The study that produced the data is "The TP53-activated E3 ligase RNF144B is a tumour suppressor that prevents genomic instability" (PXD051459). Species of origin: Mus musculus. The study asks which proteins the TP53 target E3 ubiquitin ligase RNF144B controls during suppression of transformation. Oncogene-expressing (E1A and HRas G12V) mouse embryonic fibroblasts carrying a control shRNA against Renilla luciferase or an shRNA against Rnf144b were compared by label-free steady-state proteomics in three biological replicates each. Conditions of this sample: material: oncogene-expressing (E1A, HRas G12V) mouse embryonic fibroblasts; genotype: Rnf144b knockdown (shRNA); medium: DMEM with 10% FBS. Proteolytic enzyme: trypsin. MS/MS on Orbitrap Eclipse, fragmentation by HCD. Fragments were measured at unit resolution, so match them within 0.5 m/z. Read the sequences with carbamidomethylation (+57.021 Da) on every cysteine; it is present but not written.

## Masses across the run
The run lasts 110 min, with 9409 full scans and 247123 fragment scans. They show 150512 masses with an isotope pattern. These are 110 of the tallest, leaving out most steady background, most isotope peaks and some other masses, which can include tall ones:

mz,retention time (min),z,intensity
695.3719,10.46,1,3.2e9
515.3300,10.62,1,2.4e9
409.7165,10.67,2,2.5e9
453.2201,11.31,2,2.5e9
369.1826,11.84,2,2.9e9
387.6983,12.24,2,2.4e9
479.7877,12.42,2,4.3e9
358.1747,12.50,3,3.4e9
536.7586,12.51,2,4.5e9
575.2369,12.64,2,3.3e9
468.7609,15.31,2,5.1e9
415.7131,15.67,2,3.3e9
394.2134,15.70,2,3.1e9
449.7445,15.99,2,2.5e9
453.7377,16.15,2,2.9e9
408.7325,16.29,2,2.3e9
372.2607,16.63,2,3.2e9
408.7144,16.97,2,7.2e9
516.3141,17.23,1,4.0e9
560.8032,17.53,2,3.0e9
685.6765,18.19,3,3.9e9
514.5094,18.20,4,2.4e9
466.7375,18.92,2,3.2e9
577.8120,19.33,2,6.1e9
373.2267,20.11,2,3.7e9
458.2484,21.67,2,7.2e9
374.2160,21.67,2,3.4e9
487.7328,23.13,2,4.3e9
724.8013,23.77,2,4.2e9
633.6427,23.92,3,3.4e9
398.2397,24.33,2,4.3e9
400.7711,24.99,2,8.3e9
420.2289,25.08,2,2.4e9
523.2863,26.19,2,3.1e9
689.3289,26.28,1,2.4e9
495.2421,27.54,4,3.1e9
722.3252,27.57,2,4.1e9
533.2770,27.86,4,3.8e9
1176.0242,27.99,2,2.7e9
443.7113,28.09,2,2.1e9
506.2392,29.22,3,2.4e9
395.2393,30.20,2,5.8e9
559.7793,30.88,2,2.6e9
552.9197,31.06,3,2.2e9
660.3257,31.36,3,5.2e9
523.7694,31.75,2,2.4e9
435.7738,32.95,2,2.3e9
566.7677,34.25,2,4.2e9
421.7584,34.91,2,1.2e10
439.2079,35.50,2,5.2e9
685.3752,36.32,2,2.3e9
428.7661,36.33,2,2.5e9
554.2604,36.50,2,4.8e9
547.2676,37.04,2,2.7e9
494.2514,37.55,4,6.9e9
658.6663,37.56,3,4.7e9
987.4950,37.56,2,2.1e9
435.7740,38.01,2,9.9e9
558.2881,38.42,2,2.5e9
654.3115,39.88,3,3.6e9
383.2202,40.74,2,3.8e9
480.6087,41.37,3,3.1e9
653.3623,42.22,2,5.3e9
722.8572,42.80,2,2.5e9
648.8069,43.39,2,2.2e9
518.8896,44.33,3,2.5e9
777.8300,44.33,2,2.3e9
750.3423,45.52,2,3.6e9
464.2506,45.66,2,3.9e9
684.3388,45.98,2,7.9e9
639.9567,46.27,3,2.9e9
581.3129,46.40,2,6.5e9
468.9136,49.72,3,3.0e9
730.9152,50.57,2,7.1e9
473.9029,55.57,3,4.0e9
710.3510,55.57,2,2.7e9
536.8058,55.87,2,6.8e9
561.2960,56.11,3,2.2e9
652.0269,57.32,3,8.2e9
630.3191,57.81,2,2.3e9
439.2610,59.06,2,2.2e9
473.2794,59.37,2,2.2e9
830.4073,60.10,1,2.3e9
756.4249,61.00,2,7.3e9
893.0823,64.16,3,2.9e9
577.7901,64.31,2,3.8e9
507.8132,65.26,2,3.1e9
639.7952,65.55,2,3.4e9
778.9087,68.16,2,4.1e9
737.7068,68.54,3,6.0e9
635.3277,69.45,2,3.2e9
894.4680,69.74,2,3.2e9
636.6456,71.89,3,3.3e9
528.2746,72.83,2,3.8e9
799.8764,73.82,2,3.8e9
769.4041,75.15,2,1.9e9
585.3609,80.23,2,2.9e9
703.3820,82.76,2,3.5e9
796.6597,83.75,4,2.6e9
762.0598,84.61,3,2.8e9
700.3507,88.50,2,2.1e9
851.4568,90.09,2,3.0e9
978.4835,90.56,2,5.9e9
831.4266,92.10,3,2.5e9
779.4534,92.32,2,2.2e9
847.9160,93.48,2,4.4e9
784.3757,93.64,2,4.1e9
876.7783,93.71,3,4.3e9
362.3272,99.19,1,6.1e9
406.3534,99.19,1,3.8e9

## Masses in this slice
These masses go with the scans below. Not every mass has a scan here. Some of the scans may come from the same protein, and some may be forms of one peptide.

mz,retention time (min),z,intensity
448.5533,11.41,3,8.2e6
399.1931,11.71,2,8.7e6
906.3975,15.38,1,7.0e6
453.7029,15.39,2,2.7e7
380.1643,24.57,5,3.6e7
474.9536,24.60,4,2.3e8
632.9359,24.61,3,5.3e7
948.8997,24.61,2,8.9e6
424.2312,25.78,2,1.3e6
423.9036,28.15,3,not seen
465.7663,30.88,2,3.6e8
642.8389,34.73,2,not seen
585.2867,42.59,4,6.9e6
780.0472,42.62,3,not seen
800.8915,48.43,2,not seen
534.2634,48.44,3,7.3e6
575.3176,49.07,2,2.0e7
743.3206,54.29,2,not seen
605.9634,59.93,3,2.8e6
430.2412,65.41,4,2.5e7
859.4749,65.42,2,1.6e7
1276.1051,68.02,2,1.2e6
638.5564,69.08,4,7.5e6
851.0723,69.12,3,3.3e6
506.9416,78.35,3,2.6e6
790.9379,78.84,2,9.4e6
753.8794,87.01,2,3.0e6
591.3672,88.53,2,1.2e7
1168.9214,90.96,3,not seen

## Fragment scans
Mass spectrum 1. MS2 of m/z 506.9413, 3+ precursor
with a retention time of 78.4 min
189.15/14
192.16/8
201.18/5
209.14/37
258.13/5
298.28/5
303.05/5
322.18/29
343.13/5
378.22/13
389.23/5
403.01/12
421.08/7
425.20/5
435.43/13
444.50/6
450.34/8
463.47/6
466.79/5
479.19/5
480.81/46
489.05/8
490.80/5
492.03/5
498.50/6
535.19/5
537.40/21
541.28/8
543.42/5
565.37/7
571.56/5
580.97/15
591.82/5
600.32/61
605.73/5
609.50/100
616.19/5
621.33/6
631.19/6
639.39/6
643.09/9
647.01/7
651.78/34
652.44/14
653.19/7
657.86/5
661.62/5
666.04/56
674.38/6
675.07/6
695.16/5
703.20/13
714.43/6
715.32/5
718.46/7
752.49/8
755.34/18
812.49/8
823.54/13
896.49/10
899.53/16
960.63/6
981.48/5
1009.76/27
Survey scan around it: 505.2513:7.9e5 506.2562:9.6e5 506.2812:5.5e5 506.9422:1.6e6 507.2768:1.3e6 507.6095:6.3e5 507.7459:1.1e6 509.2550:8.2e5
What each peak is: {"189.15": "y2", "209.14": "b2", "322.18": "b3", "435.43": "b4", "621.33": "b6", "752.49": "b7", "823.54": "b8", "960.63": "b9", "480.81": "b9^2+", "537.40": "b10^2+", "580.97": "b11^2+", "609.50": "b12^2+", "666.04": "b13^2+", "600.32": "b12-18^2+"}
Peptide call: AHLLADMAHISGLVA
Estimated probability: 0.99
Source protein: Serine hydroxymethyltransferase, mitochondrial (Shmt2, Q9CZN7)

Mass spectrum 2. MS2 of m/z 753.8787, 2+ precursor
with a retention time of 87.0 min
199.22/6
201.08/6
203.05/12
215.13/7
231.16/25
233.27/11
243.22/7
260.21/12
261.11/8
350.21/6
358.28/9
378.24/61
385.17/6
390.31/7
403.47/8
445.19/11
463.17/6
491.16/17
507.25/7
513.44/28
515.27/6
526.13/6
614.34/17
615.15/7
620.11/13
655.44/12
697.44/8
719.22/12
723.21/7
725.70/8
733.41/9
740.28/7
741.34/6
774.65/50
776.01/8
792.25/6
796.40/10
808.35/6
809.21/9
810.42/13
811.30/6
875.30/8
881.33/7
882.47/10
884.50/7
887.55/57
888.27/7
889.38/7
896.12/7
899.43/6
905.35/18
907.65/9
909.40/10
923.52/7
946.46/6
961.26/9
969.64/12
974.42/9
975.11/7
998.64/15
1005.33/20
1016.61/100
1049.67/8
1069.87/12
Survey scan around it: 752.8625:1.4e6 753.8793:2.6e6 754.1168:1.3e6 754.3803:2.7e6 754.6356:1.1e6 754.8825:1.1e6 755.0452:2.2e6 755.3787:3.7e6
What each peak is: {"260.21": "y2", "513.44": "y5", "614.34": "y6", "774.65": "y7", "887.55": "y8", "1016.61": "y9", "231.16": "b2", "378.24": "b3", "491.16": "b4", "620.11": "b5", "733.41": "b6", "243.22": "y2-17", "998.64": "y9-18", "875.30": "b7-18", "203.05": "a2", "350.21": "a3", "463.17": "a4", "615.15": "y6 isotope"}
Peptide call: DDFIELCTPGVIK
Estimated probability: 0.99
Source protein: Glucocorticoid receptor (Nr3c1, P06537)

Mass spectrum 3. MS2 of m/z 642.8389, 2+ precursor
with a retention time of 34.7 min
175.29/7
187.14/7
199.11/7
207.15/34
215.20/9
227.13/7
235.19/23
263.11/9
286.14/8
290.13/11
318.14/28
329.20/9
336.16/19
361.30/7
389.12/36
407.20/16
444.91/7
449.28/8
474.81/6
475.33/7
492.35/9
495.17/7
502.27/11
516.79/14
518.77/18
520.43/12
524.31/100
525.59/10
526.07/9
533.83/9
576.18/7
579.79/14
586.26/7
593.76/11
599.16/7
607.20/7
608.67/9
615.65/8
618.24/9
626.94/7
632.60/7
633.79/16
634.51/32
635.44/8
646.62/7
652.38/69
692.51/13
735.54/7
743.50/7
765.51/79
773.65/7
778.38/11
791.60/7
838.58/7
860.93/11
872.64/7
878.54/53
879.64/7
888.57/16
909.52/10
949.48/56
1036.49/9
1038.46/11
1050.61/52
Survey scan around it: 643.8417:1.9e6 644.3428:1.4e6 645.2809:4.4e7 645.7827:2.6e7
What each peak is: {"175.29": "y1", "290.13": "y2", "524.31": "y4", "652.38": "y5", "765.51": "y6", "878.54": "y7", "949.48": "y8", "475.33": "y8^2+", "1050.61": "y9", "526.07": "y9^2+", "235.19": "b2", "336.16": "b3", "407.20": "b4", "520.43": "b5", "318.14": "b3-18", "502.27": "b5-18", "743.50": "b7-18", "207.15": "a2", "492.35": "a5", "633.79": "prec-18^2+", "879.64": "y7 isotope"}
Peptide call: AYTALLQPHDR
Estimated probability: 0.99
Source protein: Serine hydroxymethyltransferase, mitochondrial (Shmt2, Q9CZN7)

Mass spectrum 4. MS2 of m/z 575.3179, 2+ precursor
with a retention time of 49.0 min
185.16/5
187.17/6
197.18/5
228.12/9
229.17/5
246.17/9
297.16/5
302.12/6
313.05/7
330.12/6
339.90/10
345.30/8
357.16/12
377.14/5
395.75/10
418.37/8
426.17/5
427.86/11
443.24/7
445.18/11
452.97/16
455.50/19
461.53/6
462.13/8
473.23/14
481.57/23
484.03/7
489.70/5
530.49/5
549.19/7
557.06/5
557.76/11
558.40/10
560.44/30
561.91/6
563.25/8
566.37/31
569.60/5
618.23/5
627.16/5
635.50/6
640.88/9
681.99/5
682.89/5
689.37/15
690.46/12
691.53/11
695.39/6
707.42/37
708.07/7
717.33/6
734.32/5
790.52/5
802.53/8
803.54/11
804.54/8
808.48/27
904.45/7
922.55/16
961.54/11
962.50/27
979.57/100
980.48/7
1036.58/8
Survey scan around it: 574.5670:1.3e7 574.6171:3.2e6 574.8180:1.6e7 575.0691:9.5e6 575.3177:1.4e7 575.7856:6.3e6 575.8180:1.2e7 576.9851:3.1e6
What each peak is: {"246.17": "y2", "345.30": "y3", "473.23": "y4", "560.44": "y5", "707.42": "y6", "808.48": "y7", "922.55": "y8", "979.57": "y9", "228.12": "b3", "443.24": "b5", "904.45": "b9", "689.37": "y6-18", "790.52": "y7-18", "395.75": "y7-18^2+", "961.54": "y9-18", "962.50": "y9-17", "426.17": "b5-17", "566.37": "prec-18^2+", "980.48": "y9 isotope"}
Peptide call: GIGNTFSQVVK
Estimated probability: 0.99
Source protein: G-patch domain and KOW motifs-containing protein (Gpkow, Q56A08)

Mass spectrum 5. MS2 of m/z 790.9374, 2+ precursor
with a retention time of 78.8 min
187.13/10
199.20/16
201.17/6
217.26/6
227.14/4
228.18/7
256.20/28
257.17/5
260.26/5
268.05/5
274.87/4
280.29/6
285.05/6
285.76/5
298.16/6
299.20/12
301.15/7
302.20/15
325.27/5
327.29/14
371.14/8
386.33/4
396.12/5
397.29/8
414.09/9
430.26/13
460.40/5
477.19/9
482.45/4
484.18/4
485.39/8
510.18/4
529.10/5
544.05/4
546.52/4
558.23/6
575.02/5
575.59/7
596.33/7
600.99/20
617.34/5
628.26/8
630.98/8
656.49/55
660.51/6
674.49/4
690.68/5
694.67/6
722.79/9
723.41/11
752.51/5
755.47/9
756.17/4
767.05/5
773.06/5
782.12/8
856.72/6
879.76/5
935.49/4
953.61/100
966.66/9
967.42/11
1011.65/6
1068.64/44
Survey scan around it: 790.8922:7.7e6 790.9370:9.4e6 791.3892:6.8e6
What each peak is: {"260.26": "y2", "460.40": "y4", "656.49": "y6", "755.47": "y7", "953.61": "y9", "477.19": "y9^2+", "1068.64": "y10", "199.20": "b2", "256.20": "b3", "327.29": "b4", "628.26": "b6", "228.18": "a3", "299.20": "a4", "485.39": "a5", "782.12": "prec-18^2+"}
Peptide call: VVGAWDPTVPVAEIK
Estimated probability: 0.99
Source protein: Glutathione peroxidase 7 (Gpx7, Q99LJ6)

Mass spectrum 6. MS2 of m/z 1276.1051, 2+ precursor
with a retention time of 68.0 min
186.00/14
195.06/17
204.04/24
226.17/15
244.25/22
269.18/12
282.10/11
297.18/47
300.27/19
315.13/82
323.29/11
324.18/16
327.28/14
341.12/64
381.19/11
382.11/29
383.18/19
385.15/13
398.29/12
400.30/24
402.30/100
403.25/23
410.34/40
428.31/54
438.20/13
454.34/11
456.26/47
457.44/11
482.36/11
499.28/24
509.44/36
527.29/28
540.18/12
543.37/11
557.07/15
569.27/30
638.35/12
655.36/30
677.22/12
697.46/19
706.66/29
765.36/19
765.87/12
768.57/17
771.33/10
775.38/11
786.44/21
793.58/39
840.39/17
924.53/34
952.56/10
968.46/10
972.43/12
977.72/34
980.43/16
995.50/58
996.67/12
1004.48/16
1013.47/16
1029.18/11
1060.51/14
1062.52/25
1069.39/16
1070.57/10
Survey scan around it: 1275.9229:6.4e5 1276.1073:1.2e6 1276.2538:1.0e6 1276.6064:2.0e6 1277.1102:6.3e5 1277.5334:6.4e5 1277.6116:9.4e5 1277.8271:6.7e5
What each peak is: {"341.12": "y3", "456.26": "y4", "569.27": "y5", "793.58": "y7", "924.53": "y8", "995.50": "y9", "1062.52": "y20^2+", "244.25": "b2", "315.13": "b3", "428.31": "b4", "527.29": "b5", "655.36": "b6", "786.44": "b7", "972.43": "b9", "323.29": "y3-18", "324.18": "y3-17", "438.20": "y4-18", "775.38": "y7-18", "226.17": "b2-18", "297.18": "b3-18", "410.34": "b4-18", "509.44": "b5-18", "638.35": "b6-17", "840.39": "b8-17", "400.30": "a4", "499.28": "a5", "457.44": "y4 isotope", "996.67": "y9 isotope"}
Peptide call: ENALVQMADGSQAQLAMSHLN[Deamidated]GHK
Estimated probability: 0.98
Source protein: Polypyrimidine tract-binding protein 1 (Ptbp1, P17225)

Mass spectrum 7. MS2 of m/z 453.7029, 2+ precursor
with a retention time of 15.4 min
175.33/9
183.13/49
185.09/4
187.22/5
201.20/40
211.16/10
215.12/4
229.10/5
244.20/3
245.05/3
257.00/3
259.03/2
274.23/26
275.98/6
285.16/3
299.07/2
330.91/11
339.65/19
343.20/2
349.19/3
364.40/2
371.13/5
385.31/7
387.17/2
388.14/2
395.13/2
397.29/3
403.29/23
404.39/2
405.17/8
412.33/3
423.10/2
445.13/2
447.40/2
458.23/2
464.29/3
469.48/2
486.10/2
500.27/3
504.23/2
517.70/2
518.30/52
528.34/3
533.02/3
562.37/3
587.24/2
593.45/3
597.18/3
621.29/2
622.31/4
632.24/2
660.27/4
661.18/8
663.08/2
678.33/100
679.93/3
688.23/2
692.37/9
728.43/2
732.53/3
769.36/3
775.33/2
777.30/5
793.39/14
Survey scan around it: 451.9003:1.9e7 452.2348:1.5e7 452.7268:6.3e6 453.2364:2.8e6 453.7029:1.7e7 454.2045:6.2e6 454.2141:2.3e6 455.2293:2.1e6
What each peak is: {"175.33": "y1", "274.23": "y2", "403.29": "y3", "518.30": "y4", "678.33": "y5", "339.65": "y5^2+", "777.30": "y6", "229.10": "b2", "504.23": "b4", "385.31": "y3-18", "500.27": "y4-18", "660.27": "y5-18", "330.91": "y5-18^2+", "211.16": "b2-18", "371.13": "b3-18", "201.20": "a2", "404.39": "y3 isotope"}
Peptide call: EVCDEVR
Estimated probability: 0.95
Source protein: Serine hydroxymethyltransferase, mitochondrial (Shmt2, Q9CZN7)

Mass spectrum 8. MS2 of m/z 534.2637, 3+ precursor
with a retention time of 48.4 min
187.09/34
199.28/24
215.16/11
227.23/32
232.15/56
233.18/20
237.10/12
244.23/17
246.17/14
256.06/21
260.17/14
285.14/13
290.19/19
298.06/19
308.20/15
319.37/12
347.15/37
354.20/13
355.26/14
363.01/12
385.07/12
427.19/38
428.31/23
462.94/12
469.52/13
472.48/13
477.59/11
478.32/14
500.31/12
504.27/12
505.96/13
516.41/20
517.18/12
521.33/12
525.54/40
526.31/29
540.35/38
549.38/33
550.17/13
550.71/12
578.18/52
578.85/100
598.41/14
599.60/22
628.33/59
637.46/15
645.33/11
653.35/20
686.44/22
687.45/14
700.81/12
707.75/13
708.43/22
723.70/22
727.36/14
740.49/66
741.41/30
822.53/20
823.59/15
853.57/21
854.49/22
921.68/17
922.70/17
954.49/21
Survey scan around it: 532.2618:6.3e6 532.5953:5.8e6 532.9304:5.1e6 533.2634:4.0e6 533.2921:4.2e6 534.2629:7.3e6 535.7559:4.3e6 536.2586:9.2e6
What each peak is: {"290.19": "y2", "427.19": "y3", "540.35": "y4", "653.35": "y5", "740.49": "y6", "853.57": "y7", "954.49": "y8", "521.33": "y9^2+", "578.18": "y11^2+", "628.33": "y12^2+", "187.09": "b2", "347.15": "b3", "741.41": "y6 isotope"}
Peptide call: GECVGGSTLSLLHDR
Estimated probability: 0.99
Source protein: Gamma-tubulin complex component 2 (Tubgcp2, Q921G8)

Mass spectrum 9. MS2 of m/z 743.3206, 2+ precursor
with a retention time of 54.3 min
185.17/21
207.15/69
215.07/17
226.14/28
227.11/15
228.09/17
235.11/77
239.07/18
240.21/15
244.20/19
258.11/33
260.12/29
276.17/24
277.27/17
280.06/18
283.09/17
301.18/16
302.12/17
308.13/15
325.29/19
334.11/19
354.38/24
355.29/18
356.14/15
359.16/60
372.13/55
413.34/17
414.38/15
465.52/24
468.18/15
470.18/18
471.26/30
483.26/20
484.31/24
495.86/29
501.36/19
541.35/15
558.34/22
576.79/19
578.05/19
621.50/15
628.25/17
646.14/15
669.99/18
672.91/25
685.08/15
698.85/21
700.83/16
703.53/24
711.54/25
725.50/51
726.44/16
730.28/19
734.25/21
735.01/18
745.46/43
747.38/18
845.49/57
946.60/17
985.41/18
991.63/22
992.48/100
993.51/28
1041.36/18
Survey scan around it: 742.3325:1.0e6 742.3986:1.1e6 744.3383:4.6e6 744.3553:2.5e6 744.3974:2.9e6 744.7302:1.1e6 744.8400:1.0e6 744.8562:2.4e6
What each peak is: {"372.13": "y3", "501.36": "y4", "558.34": "y5", "845.49": "y8", "992.48": "y9", "576.79": "y10^2+", "235.11": "b2", "334.11": "b3", "985.41": "b9", "483.26": "y4-18", "484.31": "y4-17", "541.35": "y5-17", "207.15": "a2", "734.25": "prec-18^2+", "993.51": "y9 isotope"}
Peptide call: SFVCFGDDGEPQK
Estimated probability: 0.99
Source protein: Calmodulin-regulated spectrin-associated protein 2 (Camsap2, Q8C1B1)

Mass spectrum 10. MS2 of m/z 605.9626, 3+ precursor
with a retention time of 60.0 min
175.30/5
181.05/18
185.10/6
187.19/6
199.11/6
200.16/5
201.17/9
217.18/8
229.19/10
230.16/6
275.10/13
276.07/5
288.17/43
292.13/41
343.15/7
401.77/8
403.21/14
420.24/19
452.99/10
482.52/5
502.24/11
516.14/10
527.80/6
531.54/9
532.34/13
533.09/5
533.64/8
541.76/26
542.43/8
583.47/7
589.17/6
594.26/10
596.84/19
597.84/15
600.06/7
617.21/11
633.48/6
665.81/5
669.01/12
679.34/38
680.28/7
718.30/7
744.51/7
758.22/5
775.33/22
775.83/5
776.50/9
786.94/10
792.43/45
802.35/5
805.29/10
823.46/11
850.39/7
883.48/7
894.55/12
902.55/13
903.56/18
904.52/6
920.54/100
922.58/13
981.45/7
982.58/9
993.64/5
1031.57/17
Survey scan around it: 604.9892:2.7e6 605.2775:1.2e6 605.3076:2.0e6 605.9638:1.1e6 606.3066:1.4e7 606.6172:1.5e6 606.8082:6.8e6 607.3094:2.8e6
What each peak is: {"288.17": "y2", "201.17": "y3^2+", "502.24": "y4", "617.21": "y5", "775.33": "y7", "922.58": "y8", "993.64": "y9", "679.34": "y12^2+", "823.46": "b7", "894.55": "b8", "805.29": "b7-18"}
Peptide call: KEEADYSAFGTDTLIR
Estimated probability: 0.99
Source protein: Partitioning defective 6 homolog beta (Pard6b, Q9JK83)

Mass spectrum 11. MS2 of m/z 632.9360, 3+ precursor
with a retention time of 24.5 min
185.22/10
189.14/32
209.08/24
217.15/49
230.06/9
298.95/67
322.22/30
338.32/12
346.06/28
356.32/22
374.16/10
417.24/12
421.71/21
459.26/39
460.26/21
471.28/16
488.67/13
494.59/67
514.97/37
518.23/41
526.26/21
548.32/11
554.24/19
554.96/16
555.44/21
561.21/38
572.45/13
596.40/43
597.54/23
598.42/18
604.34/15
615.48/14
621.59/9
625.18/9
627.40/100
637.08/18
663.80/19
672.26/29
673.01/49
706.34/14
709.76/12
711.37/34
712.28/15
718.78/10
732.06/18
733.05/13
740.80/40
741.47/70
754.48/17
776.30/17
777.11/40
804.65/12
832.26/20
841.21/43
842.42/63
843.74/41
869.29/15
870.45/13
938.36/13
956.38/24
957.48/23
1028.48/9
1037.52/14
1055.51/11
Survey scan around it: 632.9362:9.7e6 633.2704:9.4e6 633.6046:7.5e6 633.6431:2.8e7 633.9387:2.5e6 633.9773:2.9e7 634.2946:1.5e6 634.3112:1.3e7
What each peak is: {"322.22": "y2", "459.26": "y3", "596.40": "y4", "298.95": "y4^2+", "711.37": "y5", "356.32": "y5^2+", "842.42": "y6", "421.71": "y6^2+", "471.28": "y7^2+", "1028.48": "y8", "514.97": "y8^2+", "572.45": "y9^2+", "637.08": "y10^2+", "672.26": "y11^2+", "740.80": "y12^2+", "494.59": "y12^3+", "776.30": "y13^2+", "518.23": "y13^3+", "841.21": "y14^2+", "561.21": "y14^3+", "217.15": "b2", "346.06": "b3", "417.24": "b4", "554.24": "b5", "869.29": "b8", "956.38": "b9", "1055.51": "b10", "938.36": "b9-18", "189.14": "a2", "526.26": "a5 or b14^3+", "712.28": "y5 isotope"}
Peptide call: SEEAHAEDSVMDHHFR
Estimated probability: 0.99
Source protein: SERPINE1 mRNA-binding protein 1 (Serbp1, Q9CY58)

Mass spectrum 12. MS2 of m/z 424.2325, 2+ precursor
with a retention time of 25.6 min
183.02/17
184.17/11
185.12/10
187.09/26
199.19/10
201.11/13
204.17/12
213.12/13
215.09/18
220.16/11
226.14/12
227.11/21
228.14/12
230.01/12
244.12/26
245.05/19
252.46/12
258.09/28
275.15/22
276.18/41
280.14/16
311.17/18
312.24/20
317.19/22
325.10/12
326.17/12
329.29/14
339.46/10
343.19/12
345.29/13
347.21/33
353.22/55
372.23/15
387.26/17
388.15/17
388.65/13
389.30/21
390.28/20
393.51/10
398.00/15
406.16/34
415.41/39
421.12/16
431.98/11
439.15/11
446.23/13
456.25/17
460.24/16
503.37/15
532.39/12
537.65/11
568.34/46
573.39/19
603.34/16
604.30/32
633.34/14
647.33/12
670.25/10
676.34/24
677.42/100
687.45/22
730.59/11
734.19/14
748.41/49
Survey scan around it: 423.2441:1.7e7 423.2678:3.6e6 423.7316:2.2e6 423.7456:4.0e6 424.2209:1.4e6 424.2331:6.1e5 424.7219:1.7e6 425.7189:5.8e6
What each peak is: nothing assigned
Peptide call: unassigned

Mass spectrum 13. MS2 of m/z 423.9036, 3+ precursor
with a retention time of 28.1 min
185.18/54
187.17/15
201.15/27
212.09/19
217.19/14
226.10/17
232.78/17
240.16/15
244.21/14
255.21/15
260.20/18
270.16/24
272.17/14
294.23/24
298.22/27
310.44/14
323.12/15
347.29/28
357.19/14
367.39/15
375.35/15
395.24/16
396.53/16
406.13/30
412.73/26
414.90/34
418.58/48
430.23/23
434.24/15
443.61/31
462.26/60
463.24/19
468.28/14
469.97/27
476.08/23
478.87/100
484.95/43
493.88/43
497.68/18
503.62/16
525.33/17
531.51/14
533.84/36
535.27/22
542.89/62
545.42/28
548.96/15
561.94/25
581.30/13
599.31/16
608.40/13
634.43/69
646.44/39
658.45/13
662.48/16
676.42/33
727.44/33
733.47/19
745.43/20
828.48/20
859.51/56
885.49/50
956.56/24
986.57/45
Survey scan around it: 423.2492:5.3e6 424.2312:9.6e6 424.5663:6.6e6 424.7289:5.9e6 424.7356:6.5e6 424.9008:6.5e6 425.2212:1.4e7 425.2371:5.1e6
What each peak is: {"294.23": "y2", "462.26": "y4", "599.31": "y5", "727.44": "y7", "828.48": "y8", "414.90": "y8^2+", "885.49": "y9", "443.61": "y9^2+", "986.57": "y10", "493.88": "y10^2+", "185.18": "b2", "272.17": "b6^2+", "347.29": "y3-18", "525.33": "b6-18", "463.24": "y4 isotope"}
Peptide call: IAVTGTGAHPAFK
Estimated probability: 0.99
Source protein: Glutathione peroxidase 7 (Gpx7, Q99LJ6)

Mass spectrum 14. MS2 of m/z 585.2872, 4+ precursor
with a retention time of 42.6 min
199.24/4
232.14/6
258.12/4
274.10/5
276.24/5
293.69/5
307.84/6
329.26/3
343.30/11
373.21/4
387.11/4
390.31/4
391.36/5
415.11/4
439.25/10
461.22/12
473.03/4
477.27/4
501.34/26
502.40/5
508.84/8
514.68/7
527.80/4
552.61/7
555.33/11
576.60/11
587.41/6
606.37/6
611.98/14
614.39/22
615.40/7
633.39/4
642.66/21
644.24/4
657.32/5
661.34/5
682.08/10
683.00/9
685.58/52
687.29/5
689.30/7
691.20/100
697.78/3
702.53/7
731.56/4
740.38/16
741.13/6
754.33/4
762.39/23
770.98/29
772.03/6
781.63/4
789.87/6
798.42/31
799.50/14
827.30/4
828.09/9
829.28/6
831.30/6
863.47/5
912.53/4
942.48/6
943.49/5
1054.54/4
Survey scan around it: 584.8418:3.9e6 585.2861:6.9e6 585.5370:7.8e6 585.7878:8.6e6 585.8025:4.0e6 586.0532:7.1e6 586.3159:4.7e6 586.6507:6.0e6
What each peak is: {"276.24": "y2", "439.25": "y3", "689.30": "y5", "1054.54": "y8", "691.20": "y11^2+", "461.22": "y11^3+", "770.98": "y12^2+", "373.21": "b3", "501.34": "b4", "614.39": "b5", "685.58": "b6", "343.30": "b6^2+", "798.42": "b7", "682.08": "y11-18^2+", "576.60": "b10-18^2+ or y9-18^2+", "642.66": "y10^2+ or b11^2+", "502.40": "b4 isotope", "615.40": "b5 isotope", "799.50": "b7 isotope"}
Peptide call: DRTQIAICPNN[Deamidated]HEVHIYEK
Estimated probability: 0.50
Alternative assignments: DRTQIAICPN[Deamidated]NHEVHIYEK, probability 0.45
Source protein: Actin-related protein 2/3 complex subunit 1B (Arpc1b, Q9WV32)

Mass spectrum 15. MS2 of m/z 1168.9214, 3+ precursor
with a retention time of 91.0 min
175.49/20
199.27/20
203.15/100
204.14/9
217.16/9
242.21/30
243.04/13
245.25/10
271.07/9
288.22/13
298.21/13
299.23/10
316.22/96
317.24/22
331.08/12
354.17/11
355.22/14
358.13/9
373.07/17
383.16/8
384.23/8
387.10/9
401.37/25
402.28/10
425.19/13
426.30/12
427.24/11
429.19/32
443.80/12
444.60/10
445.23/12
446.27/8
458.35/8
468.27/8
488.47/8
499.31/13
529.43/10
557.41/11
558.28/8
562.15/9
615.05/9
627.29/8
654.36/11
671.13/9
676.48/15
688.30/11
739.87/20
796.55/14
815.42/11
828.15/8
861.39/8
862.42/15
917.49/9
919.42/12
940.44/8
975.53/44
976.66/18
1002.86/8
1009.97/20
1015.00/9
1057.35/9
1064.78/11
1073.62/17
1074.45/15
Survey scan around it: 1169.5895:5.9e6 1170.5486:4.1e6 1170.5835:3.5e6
What each peak is: {"288.22": "y2", "425.19": "y3", "562.15": "y4", "676.48": "y5", "862.42": "y7", "975.53": "y8", "488.47": "y8^2+", "796.55": "y13^2+", "917.49": "y15^2+", "203.15": "b2", "316.22": "b3", "429.19": "b4", "557.41": "b5", "688.30": "b6", "298.21": "b3-18", "815.42": "b8-17", "976.66": "y8 isotope"}
Peptide call: MALIQMGSVEEAVQALIELHNHDLGENHHLR
Estimated probability: 0.99
Source protein: Polypyrimidine tract-binding protein 1 (Ptbp1, P17225)

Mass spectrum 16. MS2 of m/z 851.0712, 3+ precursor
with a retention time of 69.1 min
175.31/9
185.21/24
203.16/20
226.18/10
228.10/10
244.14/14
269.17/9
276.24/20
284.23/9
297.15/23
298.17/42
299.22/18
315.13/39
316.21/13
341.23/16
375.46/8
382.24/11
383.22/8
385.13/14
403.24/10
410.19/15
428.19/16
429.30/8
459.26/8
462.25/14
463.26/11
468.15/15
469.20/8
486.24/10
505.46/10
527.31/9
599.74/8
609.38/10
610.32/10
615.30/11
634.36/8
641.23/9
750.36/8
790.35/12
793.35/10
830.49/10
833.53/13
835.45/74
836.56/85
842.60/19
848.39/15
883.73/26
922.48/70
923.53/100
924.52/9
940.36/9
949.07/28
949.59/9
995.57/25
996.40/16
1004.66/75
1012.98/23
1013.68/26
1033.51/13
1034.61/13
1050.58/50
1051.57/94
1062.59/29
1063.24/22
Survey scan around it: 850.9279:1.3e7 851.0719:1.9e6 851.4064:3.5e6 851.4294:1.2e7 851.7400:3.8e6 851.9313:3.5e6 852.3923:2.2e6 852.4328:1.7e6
The same neutral mass as scan 6, at another charge. Recurring here: that scan's b2, b3, b4, b5, y3, y7, y9 and y20^2+.
What each peak is: {"284.23": "y2", "341.23": "y3", "793.35": "y7", "995.57": "y9", "790.35": "y15^2+", "848.39": "y16^2+", "883.73": "y17^2+", "949.07": "y18^2+", "1012.98": "y19^2+", "1062.59": "y20^2+", "244.14": "b2", "315.13": "b3", "428.19": "b4", "527.31": "b5", "923.53": "b18^2+", "226.18": "b2-18", "297.15": "b3-18", "298.17": "b3-17", "410.19": "b4-18", "996.40": "y9 isotope"}
Peptide call: ENALVQMADGSQAQLAMSHLN[Deamidated]GHK
Estimated probability: 0.98
Source protein: Polypyrimidine tract-binding protein 1 (Ptbp1, P17225)

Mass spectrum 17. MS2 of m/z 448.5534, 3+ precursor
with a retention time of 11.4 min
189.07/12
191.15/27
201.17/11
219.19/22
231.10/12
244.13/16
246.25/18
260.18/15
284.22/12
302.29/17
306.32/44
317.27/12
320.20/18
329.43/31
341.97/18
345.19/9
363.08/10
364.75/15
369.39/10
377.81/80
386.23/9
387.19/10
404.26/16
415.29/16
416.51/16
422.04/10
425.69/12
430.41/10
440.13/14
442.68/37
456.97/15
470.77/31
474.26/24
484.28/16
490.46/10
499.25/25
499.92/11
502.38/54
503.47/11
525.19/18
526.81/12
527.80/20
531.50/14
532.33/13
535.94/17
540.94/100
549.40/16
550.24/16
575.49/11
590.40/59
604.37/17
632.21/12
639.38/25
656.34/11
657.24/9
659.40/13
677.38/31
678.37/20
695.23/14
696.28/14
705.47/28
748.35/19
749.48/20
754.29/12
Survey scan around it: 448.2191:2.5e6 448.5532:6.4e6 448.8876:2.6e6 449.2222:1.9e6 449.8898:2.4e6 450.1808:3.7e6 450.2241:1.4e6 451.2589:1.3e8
What each peak is: {"246.25": "y2", "404.26": "y4", "590.40": "y5", "705.47": "y6", "422.04": "y7^2+", "415.29": "b5", "502.38": "b6", "639.38": "b7", "320.20": "b7^2+", "470.77": "b9^2+", "499.25": "b10^2+", "540.94": "b11-18^2+", "377.81": "b8^2+ or y11^3+", "442.68": "prec-18^3+", "503.47": "b6 isotope"}
Peptide call: RGGSGSHN[Deamidated]WGTVK
Estimated probability: 0.99
Source protein: SERPINE1 mRNA-binding protein 1 (Serbp1, Q9CY58)

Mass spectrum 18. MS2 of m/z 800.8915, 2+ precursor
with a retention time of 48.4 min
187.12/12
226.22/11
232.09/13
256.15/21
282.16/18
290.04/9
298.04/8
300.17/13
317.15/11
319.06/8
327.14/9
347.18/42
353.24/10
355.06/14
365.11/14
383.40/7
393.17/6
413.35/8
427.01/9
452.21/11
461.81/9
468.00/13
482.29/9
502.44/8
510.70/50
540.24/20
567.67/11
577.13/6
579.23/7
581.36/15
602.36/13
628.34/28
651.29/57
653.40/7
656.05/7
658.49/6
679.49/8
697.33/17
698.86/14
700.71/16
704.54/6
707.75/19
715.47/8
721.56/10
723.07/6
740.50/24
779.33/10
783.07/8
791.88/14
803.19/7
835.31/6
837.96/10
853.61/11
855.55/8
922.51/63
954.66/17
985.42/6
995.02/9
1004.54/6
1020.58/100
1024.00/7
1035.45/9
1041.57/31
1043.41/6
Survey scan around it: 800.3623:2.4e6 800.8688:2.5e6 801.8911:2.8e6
Same neutral mass as scan 8, in a different charge state and at about the same time. Recurring here: that scan's b2, b3, y4, y5, y6, y7 and y8.
What each peak is: {"540.24": "y4", "653.40": "y5", "740.50": "y6", "853.61": "y7", "954.66": "y8", "1041.57": "y9", "187.12": "b2", "347.18": "b3", "1043.41": "b11-18", "319.06": "a3", "791.88": "prec-18^2+"}
Peptide call: GECVGGSTLSLLHDR
Estimated probability: 0.99
Source protein: Gamma-tubulin complex component 2 (Tubgcp2, Q921G8)

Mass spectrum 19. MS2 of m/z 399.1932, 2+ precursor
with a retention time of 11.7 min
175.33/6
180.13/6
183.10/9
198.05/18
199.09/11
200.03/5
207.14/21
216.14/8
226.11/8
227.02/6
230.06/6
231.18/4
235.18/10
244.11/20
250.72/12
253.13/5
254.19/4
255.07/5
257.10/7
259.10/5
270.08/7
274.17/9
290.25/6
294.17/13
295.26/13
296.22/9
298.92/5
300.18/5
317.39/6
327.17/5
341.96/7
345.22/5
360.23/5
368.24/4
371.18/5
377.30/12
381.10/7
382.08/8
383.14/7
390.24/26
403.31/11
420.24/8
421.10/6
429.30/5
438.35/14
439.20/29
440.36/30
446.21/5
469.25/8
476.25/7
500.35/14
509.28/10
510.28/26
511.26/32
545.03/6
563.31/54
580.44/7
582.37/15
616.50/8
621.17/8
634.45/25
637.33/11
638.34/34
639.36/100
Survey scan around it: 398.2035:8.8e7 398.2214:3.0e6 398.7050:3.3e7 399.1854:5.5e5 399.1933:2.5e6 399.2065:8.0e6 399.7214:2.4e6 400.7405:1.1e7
What each peak is: {"175.33": "y1", "290.25": "y2", "377.30": "y3", "476.25": "y4", "563.31": "y5", "634.45": "y6", "235.18": "b2", "360.23": "y3-17", "403.31": "b4-18", "207.14": "a2", "294.17": "a3", "390.24": "prec-18^2+"}
Peptide call: YASVSDR
Estimated probability: 0.98
Source protein: WASH complex subunit 5 (Washc5, Q8C2E7)

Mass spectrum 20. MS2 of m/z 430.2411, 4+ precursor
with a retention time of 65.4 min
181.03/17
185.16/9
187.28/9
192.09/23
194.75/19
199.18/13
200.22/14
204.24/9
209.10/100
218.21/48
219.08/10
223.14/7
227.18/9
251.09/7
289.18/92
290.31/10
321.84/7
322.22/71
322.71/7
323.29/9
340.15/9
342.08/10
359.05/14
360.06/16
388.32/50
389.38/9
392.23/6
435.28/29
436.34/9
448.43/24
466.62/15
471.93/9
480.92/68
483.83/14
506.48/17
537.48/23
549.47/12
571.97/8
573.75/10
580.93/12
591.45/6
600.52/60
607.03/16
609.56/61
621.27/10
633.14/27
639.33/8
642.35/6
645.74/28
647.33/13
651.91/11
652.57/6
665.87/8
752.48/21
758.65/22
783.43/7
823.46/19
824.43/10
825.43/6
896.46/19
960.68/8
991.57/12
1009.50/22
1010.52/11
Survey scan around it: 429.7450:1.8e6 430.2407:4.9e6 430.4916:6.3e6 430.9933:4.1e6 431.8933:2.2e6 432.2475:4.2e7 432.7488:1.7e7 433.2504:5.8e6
Relative to scan 1, this peptide measures about 199.13 Da heavier. Shared peaks include scan 1's b7, b8, b9, b9^2+, b10^2+, b11^2+, b12^2+ and b13^2+. Moved by the same mass: that scan's y2 to 388.32 (y4 here).
What each peak is: {"218.21": "y2", "289.18": "y3", "388.32": "y4", "194.75": "y4^2+", "251.09": "y5^2+", "758.65": "y8", "448.43": "y9^2+", "483.83": "y10^2+", "549.47": "y11^2+", "607.03": "y12^2+", "642.35": "y13^2+", "466.62": "y14^3+", "209.10": "b2", "322.22": "b3", "435.28": "b4", "506.48": "b5", "752.48": "b7", "823.46": "b8", "960.68": "b9", "480.92": "b9^2+", "537.48": "b10^2+", "580.93": "b11^2+", "609.56": "b12^2+", "665.87": "b13^2+", "200.22": "y2-18", "471.93": "b9-18^2+", "571.97": "b11-18^2+", "600.52": "b12-18^2+", "389.38": "y4 isotope", "436.34": "b4 isotope", "824.43": "b8 isotope"}
Peptide call: AHLLADMAHISGLVAAK
Estimated probability: 0.99
Source protein: Serine hydroxymethyltransferase, mitochondrial (Shmt2, Q9CZN7)

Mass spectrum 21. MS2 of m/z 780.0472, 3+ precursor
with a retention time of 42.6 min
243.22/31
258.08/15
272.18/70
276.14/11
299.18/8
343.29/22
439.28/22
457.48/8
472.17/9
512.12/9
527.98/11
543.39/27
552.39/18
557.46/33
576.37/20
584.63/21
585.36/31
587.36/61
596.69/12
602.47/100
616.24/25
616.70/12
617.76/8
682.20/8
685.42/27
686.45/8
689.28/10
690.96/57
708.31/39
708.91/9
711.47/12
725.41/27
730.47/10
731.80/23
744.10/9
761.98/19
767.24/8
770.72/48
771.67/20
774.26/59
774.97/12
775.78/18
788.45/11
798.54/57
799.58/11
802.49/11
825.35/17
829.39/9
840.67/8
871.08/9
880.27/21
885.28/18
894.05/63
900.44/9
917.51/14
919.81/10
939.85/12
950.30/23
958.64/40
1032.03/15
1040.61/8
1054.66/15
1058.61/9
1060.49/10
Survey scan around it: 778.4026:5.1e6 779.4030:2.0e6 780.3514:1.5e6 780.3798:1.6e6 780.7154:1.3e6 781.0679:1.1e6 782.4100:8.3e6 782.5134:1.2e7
What each peak is: {"276.14": "y2", "439.28": "y3", "552.39": "y4", "689.28": "y5", "788.45": "y6", "917.51": "y7", "1054.66": "y8", "690.96": "y11^2+", "770.72": "y12^2+", "919.81": "y15^2+", "272.18": "b2", "685.42": "b6", "343.29": "b6^2+", "798.54": "b7", "958.64": "b8", "711.47": "b12^2+", "825.35": "b14^2+", "894.05": "b15^2+", "1032.03": "b17^2+", "774.26": "prec-18^3+", "686.45": "b6 isotope", "799.58": "b7 isotope"}
Peptide call: DRTQIAICPN[Deamidated]NHEVHIYEK
Estimated probability: 0.50
Alternative assignments: DRTQIAICPNN[Deamidated]HEVHIYEK, probability 0.45
Source protein: Actin-related protein 2/3 complex subunit 1B (Arpc1b, Q9WV32)

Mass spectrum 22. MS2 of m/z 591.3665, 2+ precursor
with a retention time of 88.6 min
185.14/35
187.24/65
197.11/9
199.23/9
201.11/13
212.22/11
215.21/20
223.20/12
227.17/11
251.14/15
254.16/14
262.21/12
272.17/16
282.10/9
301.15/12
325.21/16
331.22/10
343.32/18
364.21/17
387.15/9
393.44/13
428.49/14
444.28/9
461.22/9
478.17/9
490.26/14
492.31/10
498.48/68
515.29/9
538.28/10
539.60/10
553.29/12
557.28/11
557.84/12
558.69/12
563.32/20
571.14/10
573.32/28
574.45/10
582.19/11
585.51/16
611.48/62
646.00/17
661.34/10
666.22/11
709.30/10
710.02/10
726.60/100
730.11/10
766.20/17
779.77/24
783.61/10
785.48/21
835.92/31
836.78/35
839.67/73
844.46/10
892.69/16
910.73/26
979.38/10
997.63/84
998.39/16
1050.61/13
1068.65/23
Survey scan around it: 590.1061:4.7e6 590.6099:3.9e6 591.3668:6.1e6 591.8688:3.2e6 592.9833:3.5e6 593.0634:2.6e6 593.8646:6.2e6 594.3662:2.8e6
What each peak is: {"498.48": "y4", "611.48": "y5", "726.60": "y6", "839.67": "y7", "910.73": "y8", "997.63": "y9", "1068.65": "y10", "185.14": "b2", "272.17": "b3", "343.32": "b4", "892.69": "y8-18", "254.16": "b3-18", "325.21": "b4-18", "553.29": "b6-18"}
Peptide call: LASALDLPLLR
Estimated probability: 0.99
Source protein: WASH complex subunit 5 (Washc5, Q8C2E7)

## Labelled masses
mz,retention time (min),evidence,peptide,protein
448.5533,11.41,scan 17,RGGSGSHN[Deamidated]WGTVK,Serbp1
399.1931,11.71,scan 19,YASVSDR,Washc5
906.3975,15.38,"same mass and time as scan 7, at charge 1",EVCDEVR,Shmt2
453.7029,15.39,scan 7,EVCDEVR,Shmt2
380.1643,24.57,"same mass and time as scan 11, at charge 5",SEEAHAEDSVMDHHFR,Serbp1
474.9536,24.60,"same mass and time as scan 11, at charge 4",SEEAHAEDSVMDHHFR,Serbp1
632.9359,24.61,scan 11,SEEAHAEDSVMDHHFR,Serbp1
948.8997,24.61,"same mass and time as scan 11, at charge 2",SEEAHAEDSVMDHHFR,Serbp1
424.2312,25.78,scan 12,unknown,-
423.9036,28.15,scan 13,IAVTGTGAHPAFK,Gpx7
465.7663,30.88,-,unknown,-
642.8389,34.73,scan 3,AYTALLQPHDR,Shmt2
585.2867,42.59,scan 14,DRTQIAICPNN[Deamidated]HEVHIYEK (site uncertain),Arpc1b
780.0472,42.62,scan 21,DRTQIAICPN[Deamidated]NHEVHIYEK (site uncertain),Arpc1b
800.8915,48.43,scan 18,GECVGGSTLSLLHDR,Tubgcp2
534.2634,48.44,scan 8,GECVGGSTLSLLHDR,Tubgcp2
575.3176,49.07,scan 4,GIGNTFSQVVK,Gpkow
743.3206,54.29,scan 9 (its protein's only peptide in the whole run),SFVCFGDDGEPQK,Camsap2 (rests on one peptide)
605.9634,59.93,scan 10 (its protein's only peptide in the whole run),KEEADYSAFGTDTLIR,Pard6b (rests on one peptide)
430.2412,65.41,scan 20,AHLLADMAHISGLVAAK,Shmt2
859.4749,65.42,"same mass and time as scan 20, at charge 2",AHLLADMAHISGLVAAK,Shmt2
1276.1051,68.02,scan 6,ENALVQMADGSQAQLAMSHLN[Deamidated]GHK,Ptbp1
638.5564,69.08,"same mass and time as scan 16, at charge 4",ENALVQMADGSQAQLAMSHLN[Deamidated]GHK,Ptbp1
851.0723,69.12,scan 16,ENALVQMADGSQAQLAMSHLN[Deamidated]GHK,Ptbp1
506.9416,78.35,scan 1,AHLLADMAHISGLVA,Shmt2
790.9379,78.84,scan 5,VVGAWDPTVPVAEIK,Gpx7
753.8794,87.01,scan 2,DDFIELCTPGVIK,Nr3c1
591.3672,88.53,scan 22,LASALDLPLLR,Washc5
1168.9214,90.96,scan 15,MALIQMGSVEEAVQALIELHNHDLGENHHLR,Ptbp1

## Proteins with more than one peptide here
- Scans 1, 3, 7 and 20: 4 peptides of Serine hydroxymethyltransferase, mitochondrial (Shmt2, Q9CZN7). These scans cover residues 150-160 and 239-262 of its 504 residues.
- Scans 5 and 13: 2 peptides of Glutathione peroxidase 7 (Gpx7, Q99LJ6). These scans cover residues 117-129 and 154-168 of its 186 residues.
- Scans 6, 15 and 16: 2 peptides of Polypyrimidine tract-binding protein 1 (Ptbp1, P17225). These scans cover residues 399-422 and 517-547 of its 555 residues.
- Scans 11 and 17: 2 peptides of SERPINE1 mRNA-binding protein 1 (Serbp1, Q9CY58). These scans cover residues 216-228 and 329-344 of its 407 residues.
- Scans 19 and 22: 2 peptides of WASH complex subunit 5 (Washc5, Q8C2E7). These scans cover residues 330-336 and 589-599 of its 1159 residues.